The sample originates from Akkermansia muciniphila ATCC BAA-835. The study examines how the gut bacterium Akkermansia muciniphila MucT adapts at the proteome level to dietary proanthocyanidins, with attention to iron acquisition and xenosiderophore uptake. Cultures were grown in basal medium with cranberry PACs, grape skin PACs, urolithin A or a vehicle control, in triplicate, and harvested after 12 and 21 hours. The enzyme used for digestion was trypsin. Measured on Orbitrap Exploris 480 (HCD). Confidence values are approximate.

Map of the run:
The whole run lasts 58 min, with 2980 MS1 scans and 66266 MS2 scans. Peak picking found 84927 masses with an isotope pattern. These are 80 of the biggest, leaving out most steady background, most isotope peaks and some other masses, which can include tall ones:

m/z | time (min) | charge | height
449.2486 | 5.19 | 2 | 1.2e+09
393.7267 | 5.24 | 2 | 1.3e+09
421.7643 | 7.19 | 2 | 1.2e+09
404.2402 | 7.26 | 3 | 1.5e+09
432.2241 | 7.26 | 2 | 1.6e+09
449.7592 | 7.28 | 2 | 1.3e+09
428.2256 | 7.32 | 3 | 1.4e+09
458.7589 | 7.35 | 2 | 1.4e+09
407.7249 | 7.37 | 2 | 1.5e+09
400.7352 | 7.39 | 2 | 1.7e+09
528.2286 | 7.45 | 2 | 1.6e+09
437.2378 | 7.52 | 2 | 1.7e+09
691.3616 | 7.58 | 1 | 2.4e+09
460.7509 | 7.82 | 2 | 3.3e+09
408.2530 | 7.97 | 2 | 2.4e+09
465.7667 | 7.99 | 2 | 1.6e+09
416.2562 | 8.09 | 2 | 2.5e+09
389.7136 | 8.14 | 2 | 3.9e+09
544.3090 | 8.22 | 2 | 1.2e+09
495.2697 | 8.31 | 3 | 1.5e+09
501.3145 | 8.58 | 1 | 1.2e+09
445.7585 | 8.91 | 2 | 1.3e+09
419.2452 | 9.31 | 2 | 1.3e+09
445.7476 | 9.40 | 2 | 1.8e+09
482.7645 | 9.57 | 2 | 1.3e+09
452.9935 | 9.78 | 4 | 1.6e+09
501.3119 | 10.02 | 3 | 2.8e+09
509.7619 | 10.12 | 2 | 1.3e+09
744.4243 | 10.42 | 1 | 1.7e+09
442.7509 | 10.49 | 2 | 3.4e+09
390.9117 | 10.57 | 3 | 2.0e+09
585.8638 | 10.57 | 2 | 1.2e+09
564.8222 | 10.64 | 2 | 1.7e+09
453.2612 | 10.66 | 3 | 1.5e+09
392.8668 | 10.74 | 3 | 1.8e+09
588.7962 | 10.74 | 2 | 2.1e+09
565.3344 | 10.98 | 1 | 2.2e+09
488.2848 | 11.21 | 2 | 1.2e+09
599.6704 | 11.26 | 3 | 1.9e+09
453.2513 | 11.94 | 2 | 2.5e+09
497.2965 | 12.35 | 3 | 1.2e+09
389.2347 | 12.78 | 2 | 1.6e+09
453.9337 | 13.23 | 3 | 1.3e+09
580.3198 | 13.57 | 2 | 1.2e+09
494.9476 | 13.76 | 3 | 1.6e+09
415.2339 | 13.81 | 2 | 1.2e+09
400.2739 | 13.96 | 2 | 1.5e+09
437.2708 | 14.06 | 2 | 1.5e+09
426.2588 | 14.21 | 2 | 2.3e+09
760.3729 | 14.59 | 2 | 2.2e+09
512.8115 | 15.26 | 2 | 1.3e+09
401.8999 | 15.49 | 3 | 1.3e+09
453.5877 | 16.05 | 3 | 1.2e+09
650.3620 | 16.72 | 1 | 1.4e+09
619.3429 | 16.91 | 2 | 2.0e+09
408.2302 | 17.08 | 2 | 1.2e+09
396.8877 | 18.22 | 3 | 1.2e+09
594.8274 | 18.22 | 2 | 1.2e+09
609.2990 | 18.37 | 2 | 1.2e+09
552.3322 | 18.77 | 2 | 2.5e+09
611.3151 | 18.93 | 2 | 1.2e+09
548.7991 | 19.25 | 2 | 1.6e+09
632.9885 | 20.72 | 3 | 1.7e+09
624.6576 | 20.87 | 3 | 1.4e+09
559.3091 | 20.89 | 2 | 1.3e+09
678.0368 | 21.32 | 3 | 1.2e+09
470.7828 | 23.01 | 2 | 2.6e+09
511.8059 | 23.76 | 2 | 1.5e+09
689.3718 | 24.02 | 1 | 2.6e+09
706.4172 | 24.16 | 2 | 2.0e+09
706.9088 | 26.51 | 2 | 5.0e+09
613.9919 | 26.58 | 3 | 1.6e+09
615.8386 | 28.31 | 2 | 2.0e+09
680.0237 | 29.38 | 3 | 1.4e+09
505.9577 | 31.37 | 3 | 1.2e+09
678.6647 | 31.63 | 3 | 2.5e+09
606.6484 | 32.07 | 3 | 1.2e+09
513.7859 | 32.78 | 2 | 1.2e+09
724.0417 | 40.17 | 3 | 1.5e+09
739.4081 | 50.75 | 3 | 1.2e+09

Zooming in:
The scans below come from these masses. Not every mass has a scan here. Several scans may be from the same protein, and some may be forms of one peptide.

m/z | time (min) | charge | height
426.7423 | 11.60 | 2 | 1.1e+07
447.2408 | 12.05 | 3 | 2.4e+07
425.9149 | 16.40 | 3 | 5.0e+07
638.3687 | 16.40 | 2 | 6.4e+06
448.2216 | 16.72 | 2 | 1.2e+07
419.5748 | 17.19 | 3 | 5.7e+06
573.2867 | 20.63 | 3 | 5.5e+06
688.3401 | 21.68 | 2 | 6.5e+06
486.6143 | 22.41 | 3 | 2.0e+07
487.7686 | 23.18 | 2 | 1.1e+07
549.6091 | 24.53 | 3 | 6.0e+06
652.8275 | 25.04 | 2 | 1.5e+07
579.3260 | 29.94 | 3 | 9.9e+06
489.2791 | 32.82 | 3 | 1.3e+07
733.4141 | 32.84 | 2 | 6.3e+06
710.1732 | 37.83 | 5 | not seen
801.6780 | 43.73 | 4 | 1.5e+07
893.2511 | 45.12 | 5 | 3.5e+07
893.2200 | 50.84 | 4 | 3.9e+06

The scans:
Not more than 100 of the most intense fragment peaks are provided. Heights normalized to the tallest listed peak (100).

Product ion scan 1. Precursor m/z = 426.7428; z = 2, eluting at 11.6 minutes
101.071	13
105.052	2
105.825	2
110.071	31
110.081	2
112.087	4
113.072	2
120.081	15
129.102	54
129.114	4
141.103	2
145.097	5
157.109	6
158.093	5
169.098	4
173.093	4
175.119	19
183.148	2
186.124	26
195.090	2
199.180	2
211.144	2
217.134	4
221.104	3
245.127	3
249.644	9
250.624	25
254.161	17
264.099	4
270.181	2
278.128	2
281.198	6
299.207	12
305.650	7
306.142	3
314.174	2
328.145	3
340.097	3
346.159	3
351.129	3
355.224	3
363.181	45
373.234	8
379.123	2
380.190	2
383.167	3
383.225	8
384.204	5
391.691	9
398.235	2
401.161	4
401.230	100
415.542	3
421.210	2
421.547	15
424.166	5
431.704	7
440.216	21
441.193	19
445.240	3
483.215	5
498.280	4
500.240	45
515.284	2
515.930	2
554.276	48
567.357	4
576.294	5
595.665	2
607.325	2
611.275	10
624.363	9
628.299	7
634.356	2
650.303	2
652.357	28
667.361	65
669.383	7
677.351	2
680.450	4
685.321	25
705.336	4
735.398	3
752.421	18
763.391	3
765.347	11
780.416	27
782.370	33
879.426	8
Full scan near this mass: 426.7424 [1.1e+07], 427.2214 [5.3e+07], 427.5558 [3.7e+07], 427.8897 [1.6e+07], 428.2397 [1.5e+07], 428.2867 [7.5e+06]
Likeliest peptide: GKIIYCR (confident, 99%)
Fragment matches:
| m/z | ion |
|---|---|
| 112.087 | imm(R-17) |
| 129.114 | imm(R) |
| 157.109 | y1-18 |
| 158.093 | y1-17 |
| 169.098 | b2-17 |
| 175.119 | y1 |
| 186.124 | b2 |
| 278.128 | y2 |
| 281.198 | b3-18 |
| 299.207 | b3 |
| 398.235 | y6^2+ |
| 424.166 | y3-17 |
| 441.193 | y3 |
| 554.276 | y4 |
| 667.361 | y5 |
Likely interfering peptide: RPFPPGQHGMR, charge 3, m/z 427.22; its peaks: b2 254.161, y3 363.181, b3 401.230, b4 498.280, y4 500.240, y5 628.299, b6 652.357, y6 685.321, b7 780.416, y7 782.370, y8 879.426

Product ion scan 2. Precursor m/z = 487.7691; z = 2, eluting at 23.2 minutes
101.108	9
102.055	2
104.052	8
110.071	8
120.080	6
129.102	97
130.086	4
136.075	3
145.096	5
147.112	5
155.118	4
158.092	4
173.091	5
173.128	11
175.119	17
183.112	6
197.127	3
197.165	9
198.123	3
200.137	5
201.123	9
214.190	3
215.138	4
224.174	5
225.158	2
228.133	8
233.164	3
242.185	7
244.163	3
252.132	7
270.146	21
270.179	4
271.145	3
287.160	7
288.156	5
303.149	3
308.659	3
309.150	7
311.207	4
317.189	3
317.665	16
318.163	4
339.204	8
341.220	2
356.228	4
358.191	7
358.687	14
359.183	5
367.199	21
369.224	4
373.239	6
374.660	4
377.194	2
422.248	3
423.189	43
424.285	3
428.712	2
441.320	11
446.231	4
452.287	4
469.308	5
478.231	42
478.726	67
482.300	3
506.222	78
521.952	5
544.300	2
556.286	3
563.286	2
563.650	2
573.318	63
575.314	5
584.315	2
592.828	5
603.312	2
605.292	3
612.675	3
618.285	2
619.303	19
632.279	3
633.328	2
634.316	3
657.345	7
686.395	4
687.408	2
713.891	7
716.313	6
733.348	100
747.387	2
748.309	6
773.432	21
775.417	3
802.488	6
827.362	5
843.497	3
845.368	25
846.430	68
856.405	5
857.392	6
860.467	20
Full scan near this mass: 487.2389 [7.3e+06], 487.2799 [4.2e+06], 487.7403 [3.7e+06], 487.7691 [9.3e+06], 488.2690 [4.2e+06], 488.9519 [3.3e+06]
Likeliest peptide: KLNIPCMR (confident, 99%)
Fragment matches:
| m/z | ion |
|---|---|
| 101.108 | a1 |
| 104.052 | imm(M) |
| 158.092 | y1-17 |
| 175.119 | y1 |
| 214.190 | a2 |
| 224.174 | b2-18 |
| 225.158 | b2-17 |
| 242.185 | b2 |
| 339.204 | b3-17 |
| 341.220 | internal LNI |
| 356.228 | b3 |
| 441.320 | a4 |
| 452.287 | b4-17 |
| 469.308 | b4 |
| 506.222 | y4 |
| 619.303 | y5 |
| 716.313 | y6-17 |
| 733.348 | y6 |
| 846.430 | y7 |
Likely interfering peptide: ISSIPVMAR, charge 2, m/z 487.28; its peaks: b2 201.123, b3 288.156, y3 377.194, y5 573.318, y6 686.395, y7 773.432, y8 860.467

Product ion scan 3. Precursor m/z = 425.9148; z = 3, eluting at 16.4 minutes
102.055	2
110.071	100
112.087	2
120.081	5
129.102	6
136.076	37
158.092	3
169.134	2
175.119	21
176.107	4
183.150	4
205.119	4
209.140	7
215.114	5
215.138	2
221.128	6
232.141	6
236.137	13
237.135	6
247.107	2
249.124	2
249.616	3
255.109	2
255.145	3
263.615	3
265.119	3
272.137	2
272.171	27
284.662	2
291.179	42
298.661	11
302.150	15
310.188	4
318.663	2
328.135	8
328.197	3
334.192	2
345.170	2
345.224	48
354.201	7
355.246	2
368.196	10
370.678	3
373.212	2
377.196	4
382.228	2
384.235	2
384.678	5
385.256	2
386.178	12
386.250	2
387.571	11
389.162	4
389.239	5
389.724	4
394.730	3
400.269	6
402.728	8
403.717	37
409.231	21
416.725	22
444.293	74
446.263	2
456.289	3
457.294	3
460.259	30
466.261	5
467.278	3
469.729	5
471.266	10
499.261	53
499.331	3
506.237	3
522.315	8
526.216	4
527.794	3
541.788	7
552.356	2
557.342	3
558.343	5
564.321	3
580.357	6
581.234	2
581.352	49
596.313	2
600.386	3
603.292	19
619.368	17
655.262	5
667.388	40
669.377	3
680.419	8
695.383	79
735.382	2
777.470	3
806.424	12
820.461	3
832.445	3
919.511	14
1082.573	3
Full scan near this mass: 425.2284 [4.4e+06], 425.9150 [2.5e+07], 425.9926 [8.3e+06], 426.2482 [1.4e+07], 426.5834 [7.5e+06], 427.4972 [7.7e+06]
Likeliest peptide: DRNIPVHVIGR (confident, 99%)
Fragment matches:
| m/z | ion |
|---|---|
| 110.071 | imm(H) |
| 112.087 | imm(R-17) |
| 158.092 | y1-17 |
| 175.119 | y1 |
| 215.114 | y2-17 |
| 232.141 | y2 |
| 255.109 | b2-17 |
| 272.137 | b2 |
| 291.179 | y5^2+ |
| 298.661 | b5^2+ |
| 328.197 | y3-17 |
| 345.224 | y3 |
| 384.235 | internal RNI |
| 386.178 | b3 |
| 387.571 | y10^3+ |
| 389.239 | y7^2+ |
| 416.725 | b7^2+ |
| 444.293 | y4 |
| 466.261 | b8^2+ |
| 471.266 | a4 |
| 499.261 | b4 |
| 564.321 | y5-17 |
| 581.352 | y5 |
| 596.313 | b5 |
| 667.388 | a6 |
| 680.419 | y6 |
| 695.383 | b6 |
| 777.470 | y7 |
| 832.445 | b7 |
Likely interfering peptide: HVRENVALYPIHPR, charge 4, m/z 425.99; its peaks: b2 237.135, y2 272.171, y3 409.231, y4 522.315, y5 619.368, b7 806.424, b8 919.511, b9 1082.573

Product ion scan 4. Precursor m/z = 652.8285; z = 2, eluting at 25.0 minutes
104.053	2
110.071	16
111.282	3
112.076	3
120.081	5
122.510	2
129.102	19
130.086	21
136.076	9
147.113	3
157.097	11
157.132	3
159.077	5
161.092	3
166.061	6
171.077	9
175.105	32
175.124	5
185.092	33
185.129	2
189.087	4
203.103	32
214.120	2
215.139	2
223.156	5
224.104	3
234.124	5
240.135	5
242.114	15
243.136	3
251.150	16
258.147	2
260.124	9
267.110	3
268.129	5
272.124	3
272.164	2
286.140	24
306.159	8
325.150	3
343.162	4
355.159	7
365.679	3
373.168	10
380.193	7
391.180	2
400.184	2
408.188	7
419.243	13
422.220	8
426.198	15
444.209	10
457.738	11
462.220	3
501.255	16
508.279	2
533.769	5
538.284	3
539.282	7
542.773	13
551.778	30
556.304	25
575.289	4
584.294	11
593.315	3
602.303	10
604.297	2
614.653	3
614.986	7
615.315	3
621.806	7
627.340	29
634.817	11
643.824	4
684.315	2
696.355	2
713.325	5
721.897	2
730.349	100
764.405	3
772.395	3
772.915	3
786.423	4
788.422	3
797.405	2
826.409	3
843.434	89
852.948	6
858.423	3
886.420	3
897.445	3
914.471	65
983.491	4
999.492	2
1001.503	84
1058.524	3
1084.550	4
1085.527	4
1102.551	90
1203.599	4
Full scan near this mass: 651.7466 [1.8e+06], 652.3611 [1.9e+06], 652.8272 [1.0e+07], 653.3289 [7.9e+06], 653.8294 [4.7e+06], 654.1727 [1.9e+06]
Likeliest peptide: TTTSALCAHLMR (confident, 99%)
Fragment matches:
| m/z | ion |
|---|---|
| 104.053 | imm(M) |
| 110.071 | imm(H) |
| 157.132 | internal AL-28 |
| 159.077 | internal SA |
| 161.092 | internal TS-28 |
| 171.077 | internal TS-18 |
| 175.105 | a2 |
| 185.092 | b2-18 |
| 185.129 | internal AL |
| 189.087 | internal TS |
| 203.103 | b2 |
| 223.156 | internal HL-28 |
| 242.114 | internal TSA-18 |
| 251.150 | internal HL |
| 260.124 | internal TSA |
| 286.140 | b3-18 |
| 306.159 | y2 |
| 365.679 | y6^2+ |
| 373.168 | b4-18 |
| 391.180 | b4 |
| 419.243 | y3 |
| 422.220 | y7^2+ |
| 444.209 | b5-18 |
| 457.738 | y8^2+ |
| 462.220 | b5 |
| 501.255 | y9^2+ |
| 539.282 | y4-17 |
| 542.773 | y10-18^2+ |
| 551.778 | y10^2+ |
| 556.304 | y4 |
| 602.303 | y11^2+ |
| 627.340 | y5 |
| 643.824 | p-18^2+ |
| 713.325 | y6-17 |
| 730.349 | y6 |
| 826.409 | y7-17 |
| 843.434 | y7 |
| 897.445 | y8-17 |
| 914.471 | y8 |
| 983.491 | y9-18 |
| 999.492 | b10 |
| 1001.503 | y9 |
| 1084.550 | y10-18 |
| 1085.527 | y10-17 |
| 1102.551 | y10 |
| 1203.599 | y11 |

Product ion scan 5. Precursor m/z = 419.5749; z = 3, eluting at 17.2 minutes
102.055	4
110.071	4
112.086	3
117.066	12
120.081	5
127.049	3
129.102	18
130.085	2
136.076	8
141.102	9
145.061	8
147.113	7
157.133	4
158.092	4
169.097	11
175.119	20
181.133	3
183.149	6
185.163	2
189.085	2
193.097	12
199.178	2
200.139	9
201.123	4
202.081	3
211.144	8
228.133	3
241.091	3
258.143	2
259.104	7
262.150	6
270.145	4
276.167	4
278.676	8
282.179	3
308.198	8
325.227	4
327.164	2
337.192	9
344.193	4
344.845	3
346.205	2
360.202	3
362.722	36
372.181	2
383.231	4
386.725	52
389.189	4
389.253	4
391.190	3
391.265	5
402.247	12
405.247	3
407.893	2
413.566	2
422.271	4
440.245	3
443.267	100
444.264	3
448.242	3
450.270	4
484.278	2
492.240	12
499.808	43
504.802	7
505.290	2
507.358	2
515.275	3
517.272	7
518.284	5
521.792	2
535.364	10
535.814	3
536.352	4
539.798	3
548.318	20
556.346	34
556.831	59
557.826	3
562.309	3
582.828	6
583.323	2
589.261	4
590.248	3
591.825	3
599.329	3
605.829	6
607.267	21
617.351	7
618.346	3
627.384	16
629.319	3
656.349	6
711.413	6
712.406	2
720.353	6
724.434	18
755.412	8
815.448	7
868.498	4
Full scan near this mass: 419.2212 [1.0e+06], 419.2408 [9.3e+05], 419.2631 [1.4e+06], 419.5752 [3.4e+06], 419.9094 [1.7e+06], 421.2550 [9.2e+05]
Likeliest peptide: GSNIIVRDGGLR (confident, 99%)
Fragment matches:
| m/z | ion |
|---|---|
| 112.086 | imm(R-17) |
| 117.066 | a2 |
| 127.049 | b2-18 |
| 145.061 | b2 |
| 158.092 | y1-17 |
| 175.119 | y1 |
| 200.139 | internal NI-28 |
| 202.081 | internal SN |
| 228.133 | internal NI |
| 241.091 | b3-18 |
| 259.104 | b3 |
| 337.192 | y6^2+ |
| 386.725 | y7^2+ |
| 402.247 | y4 |
| 413.566 | p-18^3+ |
| 443.267 | y8^2+ |
| 499.808 | y9^2+ |
| 517.272 | y5 |
| 548.318 | y10-17^2+ |
| 556.831 | y10^2+ |
| 656.349 | y6-17 |
| 755.412 | y7-17 |
| 868.498 | y8-17 |

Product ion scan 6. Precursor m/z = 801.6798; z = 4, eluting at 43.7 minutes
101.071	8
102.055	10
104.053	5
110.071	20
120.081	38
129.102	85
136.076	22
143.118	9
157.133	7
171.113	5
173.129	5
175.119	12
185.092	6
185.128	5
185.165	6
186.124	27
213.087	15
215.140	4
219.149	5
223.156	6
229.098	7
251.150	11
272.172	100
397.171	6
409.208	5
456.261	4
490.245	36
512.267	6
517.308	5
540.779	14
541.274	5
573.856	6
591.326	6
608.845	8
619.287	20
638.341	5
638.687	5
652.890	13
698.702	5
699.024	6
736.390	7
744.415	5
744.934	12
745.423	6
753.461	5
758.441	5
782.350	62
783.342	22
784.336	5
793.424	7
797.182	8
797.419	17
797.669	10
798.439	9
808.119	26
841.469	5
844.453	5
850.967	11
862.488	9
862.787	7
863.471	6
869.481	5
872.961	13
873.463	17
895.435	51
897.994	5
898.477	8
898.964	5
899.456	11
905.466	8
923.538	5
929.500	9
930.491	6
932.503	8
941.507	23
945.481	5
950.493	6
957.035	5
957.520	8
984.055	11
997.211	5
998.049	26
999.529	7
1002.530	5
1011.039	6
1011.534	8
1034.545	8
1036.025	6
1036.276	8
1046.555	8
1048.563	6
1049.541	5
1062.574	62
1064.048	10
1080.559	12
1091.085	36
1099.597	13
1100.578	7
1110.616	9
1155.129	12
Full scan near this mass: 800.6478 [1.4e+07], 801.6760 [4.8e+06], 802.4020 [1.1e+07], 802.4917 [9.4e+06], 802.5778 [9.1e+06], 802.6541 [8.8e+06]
Likeliest peptide: IARDLALLEDLERTAGGSLEGKLYEPMSR (fairly confident, 90%)
Fragment matches:
| m/z | ion |
|---|---|
| 102.055 | imm(E) |
| 104.053 | imm(M) |
| 136.076 | imm(Y) |
| 157.133 | a2 |
| 175.119 | y1 |
| 185.128 | b2 |
| 456.261 | b4 |
| 490.245 | y4 |
| 512.267 | y8^2+ |
| 540.779 | y9^2+ |
| 619.287 | y5 |
| 698.702 | y19^3+ |
| 753.461 | b7 |
| 782.350 | y6 |
| 797.182 | p-18^4+ |
| 797.419 | p-17^4+ |
| 797.669 | p-17^4+ isotope |
| 808.119 | b23^3+ |
| 869.481 | b16^2+ |
| 895.435 | y7 |
| 897.994 | b17^2+ |
| 932.503 | b18-18^2+ |
| 941.507 | b18^2+ |
| 998.049 | b19^2+ |
| 1062.574 | b20^2+ |
| 1080.559 | y9 |
| 1091.085 | b21^2+ |
| 1110.616 | b10 |
| 1155.129 | b22^2+ |

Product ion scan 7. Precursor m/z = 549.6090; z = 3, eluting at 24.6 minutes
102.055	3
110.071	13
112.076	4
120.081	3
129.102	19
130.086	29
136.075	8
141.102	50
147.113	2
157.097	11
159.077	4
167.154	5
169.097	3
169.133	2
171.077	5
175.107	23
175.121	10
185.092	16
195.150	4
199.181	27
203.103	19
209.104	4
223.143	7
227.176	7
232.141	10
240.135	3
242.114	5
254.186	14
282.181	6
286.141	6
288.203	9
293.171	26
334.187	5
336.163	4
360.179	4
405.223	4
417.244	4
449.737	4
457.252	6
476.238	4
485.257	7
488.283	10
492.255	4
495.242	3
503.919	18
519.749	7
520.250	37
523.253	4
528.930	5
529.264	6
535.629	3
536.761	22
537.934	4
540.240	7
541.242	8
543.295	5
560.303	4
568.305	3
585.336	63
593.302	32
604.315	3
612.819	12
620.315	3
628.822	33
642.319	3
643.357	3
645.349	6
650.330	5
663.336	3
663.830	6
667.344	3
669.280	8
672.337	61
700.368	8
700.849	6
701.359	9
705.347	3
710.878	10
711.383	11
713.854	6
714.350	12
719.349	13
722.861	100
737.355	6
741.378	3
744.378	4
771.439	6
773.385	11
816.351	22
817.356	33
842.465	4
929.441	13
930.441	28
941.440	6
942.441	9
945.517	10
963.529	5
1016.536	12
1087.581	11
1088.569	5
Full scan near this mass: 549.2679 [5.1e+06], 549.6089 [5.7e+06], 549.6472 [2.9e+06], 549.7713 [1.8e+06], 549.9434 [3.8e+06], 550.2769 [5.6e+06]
Relative to scan 4, this peptide measures about 342.16 Da heavier. The peaks in common include scan 4's b2. Shifted by that mass, divided by the ion's charge: scan 4's y6^2+ to 536.761 (y9^2+ here), y7^2+ to 593.302 (y10^2+ here), y8^2+ to 628.822 (y11^2+ here), y9^2+ to 672.337 (y12^2+ here), y10^2+ to 722.861 (y13^2+ here).
Likeliest peptide: TTTSALCAHLMREGR (confident, 99%)
Fragment matches:
| m/z | ion |
|---|---|
| 102.055 | imm(E) |
| 110.071 | imm(H) |
| 175.107 | a2 |
| 175.121 | y1 |
| 185.092 | b2-18 |
| 203.103 | b2 |
| 232.141 | y2 |
| 286.141 | b3-18 |
| 449.737 | y7^2+ |
| 485.257 | y8^2+ |
| 536.761 | y9^2+ |
| 593.302 | y10^2+ |
| 628.822 | y11^2+ |
| 663.336 | y12-18^2+ |
| 663.830 | y12-17^2+ |
| 672.337 | y12^2+ |
| 713.854 | y13-18^2+ |
| 714.350 | y13-17^2+ |
| 722.861 | y13^2+ |
| 744.378 | y6-17 |
| 773.385 | y14^2+ |

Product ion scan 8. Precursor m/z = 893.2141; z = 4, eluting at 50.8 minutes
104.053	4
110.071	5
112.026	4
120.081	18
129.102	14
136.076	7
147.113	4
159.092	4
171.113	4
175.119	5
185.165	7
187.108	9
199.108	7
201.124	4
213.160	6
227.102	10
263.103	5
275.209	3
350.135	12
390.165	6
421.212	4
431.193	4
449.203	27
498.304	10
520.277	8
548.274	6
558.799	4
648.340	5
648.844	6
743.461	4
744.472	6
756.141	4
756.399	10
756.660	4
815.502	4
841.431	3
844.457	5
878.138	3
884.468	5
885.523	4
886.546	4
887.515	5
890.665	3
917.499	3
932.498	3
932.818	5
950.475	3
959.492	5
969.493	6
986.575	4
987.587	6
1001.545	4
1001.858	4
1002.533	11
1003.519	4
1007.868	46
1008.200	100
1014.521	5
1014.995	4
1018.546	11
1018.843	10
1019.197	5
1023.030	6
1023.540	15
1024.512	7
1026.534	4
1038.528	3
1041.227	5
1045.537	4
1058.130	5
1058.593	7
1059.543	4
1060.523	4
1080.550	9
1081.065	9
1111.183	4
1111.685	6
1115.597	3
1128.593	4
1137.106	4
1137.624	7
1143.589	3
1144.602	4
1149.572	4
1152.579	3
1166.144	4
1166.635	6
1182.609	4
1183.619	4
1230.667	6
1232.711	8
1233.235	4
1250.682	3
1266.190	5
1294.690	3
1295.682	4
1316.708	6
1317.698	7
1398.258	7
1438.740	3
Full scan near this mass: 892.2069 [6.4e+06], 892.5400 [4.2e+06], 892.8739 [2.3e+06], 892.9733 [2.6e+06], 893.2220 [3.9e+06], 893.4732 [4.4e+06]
Likeliest peptide: no reliable match

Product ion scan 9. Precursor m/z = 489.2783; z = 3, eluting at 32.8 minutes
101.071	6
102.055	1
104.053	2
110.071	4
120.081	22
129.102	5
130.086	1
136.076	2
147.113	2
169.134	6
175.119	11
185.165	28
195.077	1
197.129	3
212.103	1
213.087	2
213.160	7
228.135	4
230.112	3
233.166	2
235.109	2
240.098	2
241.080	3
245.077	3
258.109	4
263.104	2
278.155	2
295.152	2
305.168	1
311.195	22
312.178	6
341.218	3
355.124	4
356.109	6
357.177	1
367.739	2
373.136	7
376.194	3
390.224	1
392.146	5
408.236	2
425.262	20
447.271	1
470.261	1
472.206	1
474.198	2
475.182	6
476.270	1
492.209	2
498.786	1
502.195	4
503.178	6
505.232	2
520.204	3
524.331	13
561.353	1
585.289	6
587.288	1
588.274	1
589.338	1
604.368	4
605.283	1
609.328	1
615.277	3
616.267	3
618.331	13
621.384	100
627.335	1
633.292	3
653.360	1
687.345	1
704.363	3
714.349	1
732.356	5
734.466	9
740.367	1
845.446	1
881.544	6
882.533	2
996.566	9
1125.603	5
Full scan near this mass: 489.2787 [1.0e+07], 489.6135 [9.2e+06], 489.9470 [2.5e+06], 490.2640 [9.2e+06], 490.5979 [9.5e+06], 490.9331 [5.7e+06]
Likeliest peptide: LVQEDFLPVLHR (confident, 99%)
Fragment matches:
| m/z | ion |
|---|---|
| 101.071 | imm(Q) |
| 102.055 | imm(E) |
| 110.071 | imm(H) |
| 120.081 | imm(F) |
| 169.134 | internal PV-28 |
| 175.119 | y1 |
| 185.165 | a2 |
| 197.129 | internal PV |
| 213.160 | b2 |
| 228.135 | internal VQ |
| 230.112 | internal QE-28 |
| 235.109 | internal DF-28 |
| 240.098 | internal QE-18 |
| 245.077 | internal ED |
| 258.109 | internal QE |
| 263.104 | internal DF |
| 295.152 | y2-17 |
| 311.195 | y5^2+ |
| 312.178 | y2 |
| 341.218 | b3 |
| 355.124 | internal QED-18 |
| 357.177 | internal VQE |
| 367.739 | y6^2+ |
| 373.136 | internal QED |
| 392.146 | internal EDF |
| 408.236 | y3-17 |
| 425.262 | y3 |
| 447.271 | internal PVLH |
| 470.261 | b4 |
| 472.206 | internal VQED |
| 498.786 | y8^2+ |
| 505.232 | internal EDFL |
| 520.204 | internal QEDF |
| 524.331 | y4 |
| 585.289 | b5 |
| 618.331 | y10-18^2+ |
| 621.384 | y5 |
| 627.335 | y10^2+ |
| 704.363 | a6 |
| 714.349 | b6-18 |
| 732.356 | b6 |
| 734.466 | y6 |
| 845.446 | b7 |
| 881.544 | y7 |
| 996.566 | y8 |
| 1125.603 | y9 |

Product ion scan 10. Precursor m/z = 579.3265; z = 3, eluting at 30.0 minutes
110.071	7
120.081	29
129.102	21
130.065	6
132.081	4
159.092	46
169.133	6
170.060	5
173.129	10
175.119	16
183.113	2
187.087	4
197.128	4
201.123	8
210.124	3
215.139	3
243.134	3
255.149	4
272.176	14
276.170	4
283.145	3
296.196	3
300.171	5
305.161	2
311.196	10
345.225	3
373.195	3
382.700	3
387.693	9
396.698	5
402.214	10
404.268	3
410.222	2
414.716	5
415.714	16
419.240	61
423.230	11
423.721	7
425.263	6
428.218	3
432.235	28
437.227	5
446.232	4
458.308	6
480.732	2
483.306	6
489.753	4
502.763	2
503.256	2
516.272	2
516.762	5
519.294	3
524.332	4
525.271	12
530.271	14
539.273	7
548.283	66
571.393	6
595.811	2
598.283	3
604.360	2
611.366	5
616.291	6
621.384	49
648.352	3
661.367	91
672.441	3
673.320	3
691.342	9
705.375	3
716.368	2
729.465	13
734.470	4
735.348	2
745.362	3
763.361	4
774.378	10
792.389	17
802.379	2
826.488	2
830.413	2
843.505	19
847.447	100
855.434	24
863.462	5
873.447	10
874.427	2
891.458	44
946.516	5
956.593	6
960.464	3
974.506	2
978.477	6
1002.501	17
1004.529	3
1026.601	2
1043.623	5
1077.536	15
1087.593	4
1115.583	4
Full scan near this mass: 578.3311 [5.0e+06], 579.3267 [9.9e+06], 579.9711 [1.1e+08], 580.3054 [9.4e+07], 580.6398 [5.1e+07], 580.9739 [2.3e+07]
Compared with scan 9, the neutral mass is about 270.14 Da heavier. The peaks in common include that scan's y1, y3, y4, y5, y5^2+ and y6. Shifted by that mass: scan 9's b2 to 483.306 (b4 here), b3 to 611.366 (b5 here), b5 to 855.434 (b7 here), b6 to 1002.501 (b8 here), b7 to 1115.583 (b9 here).
Likeliest peptide: NRLVQEDFLPVLHR (confident, 99%)
Fragment matches:
| m/z | ion |
|---|---|
| 110.071 | imm(H) |
| 120.081 | imm(F) |
| 175.119 | y1 |
| 311.196 | y5^2+ |
| 425.263 | y3 |
| 428.218 | b7^2+ |
| 483.306 | b4 |
| 524.332 | y4 |
| 604.360 | y5-17 |
| 611.366 | b5 |
| 621.384 | y5 |
| 734.470 | y6 |
| 855.434 | b7 |
| 974.506 | a8 |
| 1002.501 | b8 |
| 1087.593 | a9 |
| 1115.583 | b9 |
Likely interfering peptide: KFKDGDTVWIEPFR, charge 3, m/z 579.97; its peaks: b2 276.170, b3 404.268, y3 419.240, b4 519.294, y4 548.283, y5 661.367, b6 691.342, b7 792.389, y6 847.447, b8 891.458, y7 946.516, b9 1077.536

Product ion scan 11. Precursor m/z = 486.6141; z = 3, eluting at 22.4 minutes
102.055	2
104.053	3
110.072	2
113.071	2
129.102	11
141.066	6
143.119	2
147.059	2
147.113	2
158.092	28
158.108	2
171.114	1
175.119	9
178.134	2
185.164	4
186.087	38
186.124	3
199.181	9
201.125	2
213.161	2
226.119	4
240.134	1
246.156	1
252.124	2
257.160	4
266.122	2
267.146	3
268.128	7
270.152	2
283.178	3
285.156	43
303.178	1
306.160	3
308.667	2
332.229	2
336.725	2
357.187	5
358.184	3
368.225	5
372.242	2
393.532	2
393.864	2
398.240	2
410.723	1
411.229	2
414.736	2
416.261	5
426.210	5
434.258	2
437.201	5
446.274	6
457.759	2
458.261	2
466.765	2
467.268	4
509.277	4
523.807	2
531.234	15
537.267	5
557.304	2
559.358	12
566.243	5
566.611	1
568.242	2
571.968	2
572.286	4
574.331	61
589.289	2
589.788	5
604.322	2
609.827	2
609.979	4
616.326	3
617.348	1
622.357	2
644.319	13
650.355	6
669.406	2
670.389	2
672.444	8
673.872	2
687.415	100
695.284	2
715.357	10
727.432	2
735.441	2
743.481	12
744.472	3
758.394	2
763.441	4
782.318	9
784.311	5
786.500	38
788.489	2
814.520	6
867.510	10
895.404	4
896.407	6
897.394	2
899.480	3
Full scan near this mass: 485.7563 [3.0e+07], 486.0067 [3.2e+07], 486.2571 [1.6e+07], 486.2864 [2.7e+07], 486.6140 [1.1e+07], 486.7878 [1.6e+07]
Likeliest peptide: RAEC[Propionamide]LAAILNGKK (fairly confident, 90%)
Fragment matches:
| m/z | ion |
|---|---|
| 102.055 | imm(E) |
| 129.102 | y1-18 |
| 147.113 | y1 |
| 158.108 | y3-17^2+ |
| 266.122 | b4^2+ |
| 332.229 | y3 |
| 336.725 | y6^2+ |
| 357.187 | b3 |
| 358.184 | b6^2+ |
| 372.242 | y7^2+ |
| 446.274 | y4 |
| 531.234 | b4 |
| 559.358 | y5 |
| 616.326 | a5 |
| 644.319 | b5 |
| 672.444 | y6 |
| 715.357 | b6 |
| 743.481 | y7 |
| 814.520 | y8 |
| 899.480 | b8 |

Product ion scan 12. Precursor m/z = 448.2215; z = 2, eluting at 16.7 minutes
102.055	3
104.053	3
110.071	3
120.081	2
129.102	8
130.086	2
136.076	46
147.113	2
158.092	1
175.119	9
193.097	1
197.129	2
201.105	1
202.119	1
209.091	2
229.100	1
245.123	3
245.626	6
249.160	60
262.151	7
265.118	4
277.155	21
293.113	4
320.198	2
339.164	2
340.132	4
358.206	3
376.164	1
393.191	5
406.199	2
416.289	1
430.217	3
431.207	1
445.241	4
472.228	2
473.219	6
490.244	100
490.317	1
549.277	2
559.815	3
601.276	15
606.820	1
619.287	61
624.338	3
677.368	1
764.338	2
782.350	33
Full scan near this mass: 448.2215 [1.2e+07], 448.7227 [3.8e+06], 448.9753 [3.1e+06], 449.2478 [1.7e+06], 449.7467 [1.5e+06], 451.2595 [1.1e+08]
Compared with scan 6, the neutral mass is about 2308.26 Da lighter. The peaks in common include scan 6's y1, y4, y5 and y6.
Likeliest peptide: LYEPMSR (confident, 99%)
Fragment matches:
| m/z | ion |
|---|---|
| 102.055 | imm(E) |
| 104.053 | imm(M) |
| 136.076 | imm(Y) |
| 158.092 | y1-17 |
| 175.119 | y1 |
| 201.105 | internal PM-28 |
| 229.100 | internal PM |
| 245.123 | y2-17 |
| 245.626 | y4^2+ |
| 249.160 | a2 |
| 262.151 | y2 |
| 265.118 | internal YE-28 |
| 277.155 | b2 |
| 293.113 | internal YE |
| 376.164 | y3-17 |
| 393.191 | y3 |
| 406.199 | b3 |
| 472.228 | y4-18 |
| 473.219 | y4-17 |
| 490.244 | y4 |
| 601.276 | y5-18 |
| 619.287 | y5 |
| 764.338 | y6-18 |
| 782.350 | y6 |

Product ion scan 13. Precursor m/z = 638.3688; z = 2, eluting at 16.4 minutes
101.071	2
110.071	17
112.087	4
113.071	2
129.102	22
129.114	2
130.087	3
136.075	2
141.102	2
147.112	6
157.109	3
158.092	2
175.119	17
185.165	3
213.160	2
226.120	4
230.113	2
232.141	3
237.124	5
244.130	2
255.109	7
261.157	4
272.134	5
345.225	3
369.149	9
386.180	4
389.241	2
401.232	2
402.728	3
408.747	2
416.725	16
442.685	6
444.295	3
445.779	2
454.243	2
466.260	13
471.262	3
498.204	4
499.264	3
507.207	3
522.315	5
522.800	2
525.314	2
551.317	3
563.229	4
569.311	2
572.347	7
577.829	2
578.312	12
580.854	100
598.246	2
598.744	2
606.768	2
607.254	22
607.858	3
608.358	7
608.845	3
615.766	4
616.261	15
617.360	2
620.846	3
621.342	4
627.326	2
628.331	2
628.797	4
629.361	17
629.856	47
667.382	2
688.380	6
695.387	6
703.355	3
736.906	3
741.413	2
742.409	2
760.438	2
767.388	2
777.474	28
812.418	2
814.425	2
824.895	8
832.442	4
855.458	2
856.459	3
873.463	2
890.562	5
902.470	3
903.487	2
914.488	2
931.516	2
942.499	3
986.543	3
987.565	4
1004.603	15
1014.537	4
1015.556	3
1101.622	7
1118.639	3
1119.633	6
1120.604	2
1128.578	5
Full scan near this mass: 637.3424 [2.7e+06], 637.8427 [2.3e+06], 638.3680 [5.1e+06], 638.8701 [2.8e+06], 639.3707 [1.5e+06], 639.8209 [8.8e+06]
The same neutral mass as scan 3, at another charge and at about the same time. The peaks in common include scan 3's b7^2+, b8^2+, y1, y2, y3, y4, y7 and y7^2+.
Likeliest peptide: DRNIPVHVIGR (confident, 99%)
Fragment matches:
| m/z | ion |
|---|---|
| 110.071 | imm(H) |
| 112.087 | imm(R-17) |
| 129.114 | imm(R) |
| 157.109 | y1-18 |
| 158.092 | y1-17 |
| 175.119 | y1 |
| 185.165 | internal VI-28 |
| 213.160 | internal VI |
| 232.141 | y2 |
| 255.109 | b2-17 |
| 272.134 | b2 |
| 345.225 | y3 |
| 369.149 | b3-17 |
| 386.180 | b3 |
| 389.241 | y7^2+ |
| 416.725 | b7^2+ |
| 444.295 | y4 |
| 445.779 | y8^2+ |
| 466.260 | b8^2+ |
| 499.264 | b4 |
| 522.800 | b9^2+ |
| 551.317 | b10^2+ |
| 572.347 | y10-17^2+ |
| 578.312 | b5-18 |
| 580.854 | y10^2+ |
| 629.361 | p-18^2+ |
| 629.856 | p-17^2+ |
| 695.387 | b6 |
| 777.474 | y7 |
| 814.425 | b7-18 |
| 832.442 | b7 |
| 890.562 | y8 |
| 914.488 | b8-17 |
| 931.516 | b8 |
| 987.565 | y9-17 |
| 1004.603 | y9 |
| 1101.622 | b10 |

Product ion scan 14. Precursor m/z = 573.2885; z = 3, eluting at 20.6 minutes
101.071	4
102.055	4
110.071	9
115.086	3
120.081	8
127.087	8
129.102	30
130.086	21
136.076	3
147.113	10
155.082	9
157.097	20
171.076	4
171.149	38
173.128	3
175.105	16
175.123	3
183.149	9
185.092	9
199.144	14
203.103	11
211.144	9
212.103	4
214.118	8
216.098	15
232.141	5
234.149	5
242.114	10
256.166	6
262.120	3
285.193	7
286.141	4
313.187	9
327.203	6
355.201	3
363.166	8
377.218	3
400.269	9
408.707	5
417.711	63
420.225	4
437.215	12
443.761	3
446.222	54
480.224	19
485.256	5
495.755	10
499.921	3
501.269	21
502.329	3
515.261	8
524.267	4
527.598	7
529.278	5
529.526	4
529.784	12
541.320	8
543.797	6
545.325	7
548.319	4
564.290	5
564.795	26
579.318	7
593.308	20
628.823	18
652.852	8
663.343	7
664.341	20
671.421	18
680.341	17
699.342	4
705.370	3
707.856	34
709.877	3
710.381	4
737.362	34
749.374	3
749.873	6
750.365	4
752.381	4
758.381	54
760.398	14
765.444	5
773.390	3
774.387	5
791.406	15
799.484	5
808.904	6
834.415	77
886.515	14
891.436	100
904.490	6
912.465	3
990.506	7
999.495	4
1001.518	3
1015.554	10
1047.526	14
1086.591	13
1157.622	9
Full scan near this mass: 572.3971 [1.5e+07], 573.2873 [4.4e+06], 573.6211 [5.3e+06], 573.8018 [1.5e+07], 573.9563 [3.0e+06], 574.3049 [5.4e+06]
Compared with scan 7, this peptide measures about 71.04 Da heavier. Recurring here: scan 7's b2, y2 and y8^2+. Moved by the same mass, divided by the ion's charge: that scan's y10^2+ to 628.823, y11^2+ to 664.341, y12^2+ to 707.856, y13^2+ to 758.381, y14^2+ to 808.904.
Likeliest peptide: TTTSALC[Propionamide]AHLMREGR (tentative, 55%); or other (tentative, 45%)
Fragment matches:
| m/z | ion |
|---|---|
| 102.055 | imm(E) |
| 110.071 | imm(H) |
| 185.092 | b2-18 |
| 203.103 | b2 |
| 232.141 | y2 |
| 286.141 | b3-18 |
| 485.256 | y8^2+ |
| 628.823 | y10^2+ |
| 664.341 | y11^2+ |
| 699.342 | y12-17^2+ |
| 707.856 | y12^2+ |
| 749.374 | y13-18^2+ |
| 749.873 | y13-17^2+ |
| 758.381 | y13^2+ |
| 808.904 | y14^2+ |

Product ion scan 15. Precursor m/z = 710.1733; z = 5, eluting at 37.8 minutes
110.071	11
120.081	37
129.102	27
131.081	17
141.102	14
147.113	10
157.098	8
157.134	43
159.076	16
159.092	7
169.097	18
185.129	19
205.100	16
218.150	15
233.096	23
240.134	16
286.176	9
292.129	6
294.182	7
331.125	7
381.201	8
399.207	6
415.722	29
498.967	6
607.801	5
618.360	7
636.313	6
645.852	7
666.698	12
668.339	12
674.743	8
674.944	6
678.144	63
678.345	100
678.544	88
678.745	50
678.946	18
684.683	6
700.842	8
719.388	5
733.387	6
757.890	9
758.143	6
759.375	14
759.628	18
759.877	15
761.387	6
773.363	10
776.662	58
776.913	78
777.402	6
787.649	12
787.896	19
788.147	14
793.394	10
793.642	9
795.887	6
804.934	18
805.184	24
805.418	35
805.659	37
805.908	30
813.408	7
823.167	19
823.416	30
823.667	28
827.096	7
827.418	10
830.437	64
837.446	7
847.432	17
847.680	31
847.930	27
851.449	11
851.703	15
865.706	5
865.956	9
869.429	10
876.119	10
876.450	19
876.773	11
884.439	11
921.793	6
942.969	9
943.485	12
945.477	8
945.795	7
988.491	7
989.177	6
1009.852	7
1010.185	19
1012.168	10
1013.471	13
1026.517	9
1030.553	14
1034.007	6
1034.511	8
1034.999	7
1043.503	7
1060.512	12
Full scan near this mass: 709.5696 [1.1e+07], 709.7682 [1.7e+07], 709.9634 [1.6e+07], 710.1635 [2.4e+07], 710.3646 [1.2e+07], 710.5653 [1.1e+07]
Likeliest peptide: no confident match

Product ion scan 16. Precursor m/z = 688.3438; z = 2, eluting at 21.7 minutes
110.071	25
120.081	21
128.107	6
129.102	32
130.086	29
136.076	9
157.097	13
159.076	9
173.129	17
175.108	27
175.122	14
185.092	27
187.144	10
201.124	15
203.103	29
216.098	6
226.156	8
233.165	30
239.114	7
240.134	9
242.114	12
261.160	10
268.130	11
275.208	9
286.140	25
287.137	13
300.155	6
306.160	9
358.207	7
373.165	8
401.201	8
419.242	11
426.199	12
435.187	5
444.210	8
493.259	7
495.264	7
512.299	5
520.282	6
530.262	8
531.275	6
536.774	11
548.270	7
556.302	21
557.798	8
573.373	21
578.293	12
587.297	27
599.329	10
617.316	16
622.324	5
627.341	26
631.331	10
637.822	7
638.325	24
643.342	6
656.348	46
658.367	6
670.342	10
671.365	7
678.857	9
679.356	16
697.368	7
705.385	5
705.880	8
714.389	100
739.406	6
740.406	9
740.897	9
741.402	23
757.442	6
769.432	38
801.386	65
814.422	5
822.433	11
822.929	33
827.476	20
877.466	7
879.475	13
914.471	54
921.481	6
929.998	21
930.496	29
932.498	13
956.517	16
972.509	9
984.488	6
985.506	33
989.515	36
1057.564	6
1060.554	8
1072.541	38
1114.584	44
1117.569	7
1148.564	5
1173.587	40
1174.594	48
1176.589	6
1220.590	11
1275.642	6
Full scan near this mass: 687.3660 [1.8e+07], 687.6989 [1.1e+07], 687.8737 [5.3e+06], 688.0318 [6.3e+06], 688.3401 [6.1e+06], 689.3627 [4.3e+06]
Against scan 4, the neutral mass is about 71.03 Da heavier. Recurring here: scan 4's b2, y2, y3, y4 and y5. Moved by the same mass, divided by the ion's charge: that scan's y6 to 801.386, y6^2+ to 401.201, y7 to 914.471, y8 to 985.506, y8^2+ to 493.259.
Likeliest peptide: TTTSALC[Propionamide]AHLMR (fairly confident, 90%)
Fragment matches:
| m/z | ion |
|---|---|
| 110.071 | imm(H) |
| 175.108 | a2 |
| 175.122 | y1 |
| 185.092 | b2-18 |
| 203.103 | b2 |
| 286.140 | b3-18 |
| 306.160 | y2 |
| 401.201 | y6^2+ |
| 419.242 | y3 |
| 444.210 | b5-18 |
| 493.259 | y8^2+ |
| 536.774 | y9^2+ |
| 556.302 | y4 |
| 578.293 | y10-18^2+ |
| 587.297 | y10^2+ |
| 627.341 | y5 |
| 637.822 | y11^2+ |
| 801.386 | y6 |
| 914.471 | y7 |
| 985.506 | y8 |
| 1072.541 | y9 |
| 1173.587 | y10 |
| 1174.594 | y10 isotope |

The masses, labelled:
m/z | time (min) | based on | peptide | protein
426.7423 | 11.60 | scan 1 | GKIIYCR | murB
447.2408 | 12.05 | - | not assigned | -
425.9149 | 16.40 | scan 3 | DRNIPVHVIGR | murB
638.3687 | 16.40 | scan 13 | DRNIPVHVIGR | murB
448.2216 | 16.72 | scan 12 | LYEPMSR | murB
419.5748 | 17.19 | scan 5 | GSNIIVRDGGLR | murB
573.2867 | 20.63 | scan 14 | TTTSALC[Propionamide]AHLMREGR (uncertain) | murB, if the peptide is right
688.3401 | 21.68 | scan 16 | TTTSALC[Propionamide]AHLMR | murB
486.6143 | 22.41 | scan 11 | RAEC[Propionamide]LAAILNGKK | murB
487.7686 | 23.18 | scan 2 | KLNIPCMR | murB
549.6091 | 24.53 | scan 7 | TTTSALCAHLMREGR | murB
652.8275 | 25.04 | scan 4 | TTTSALCAHLMR | murB
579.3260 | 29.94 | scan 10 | NRLVQEDFLPVLHR | trmB
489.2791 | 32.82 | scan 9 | LVQEDFLPVLHR | trmB
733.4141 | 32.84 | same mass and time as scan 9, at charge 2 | LVQEDFLPVLHR | trmB
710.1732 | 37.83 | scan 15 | not assigned | -
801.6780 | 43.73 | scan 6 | IARDLALLEDLERTAGGSLEGKLYEPMSR | murB
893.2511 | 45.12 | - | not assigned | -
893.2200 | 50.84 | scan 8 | not assigned | -

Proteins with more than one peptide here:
- Scans 1, 2, 3, 4, 5, 6, 7, 11, 12, 13 and 16: 9 peptides of Multifunctional fusion protein (murB, B2UPW2). These scans cover residues 96-116, 127-141, 219-225, 457-485 and 516-538 of its 765 residues. Scan 14 may belong here too.
- Scans 9 and 10: 2 peptides of tRNA (guanine-N(7)-)-methyltransferase (trmB, B2UMR3). These scans cover residues 115-128 of its 198 residues.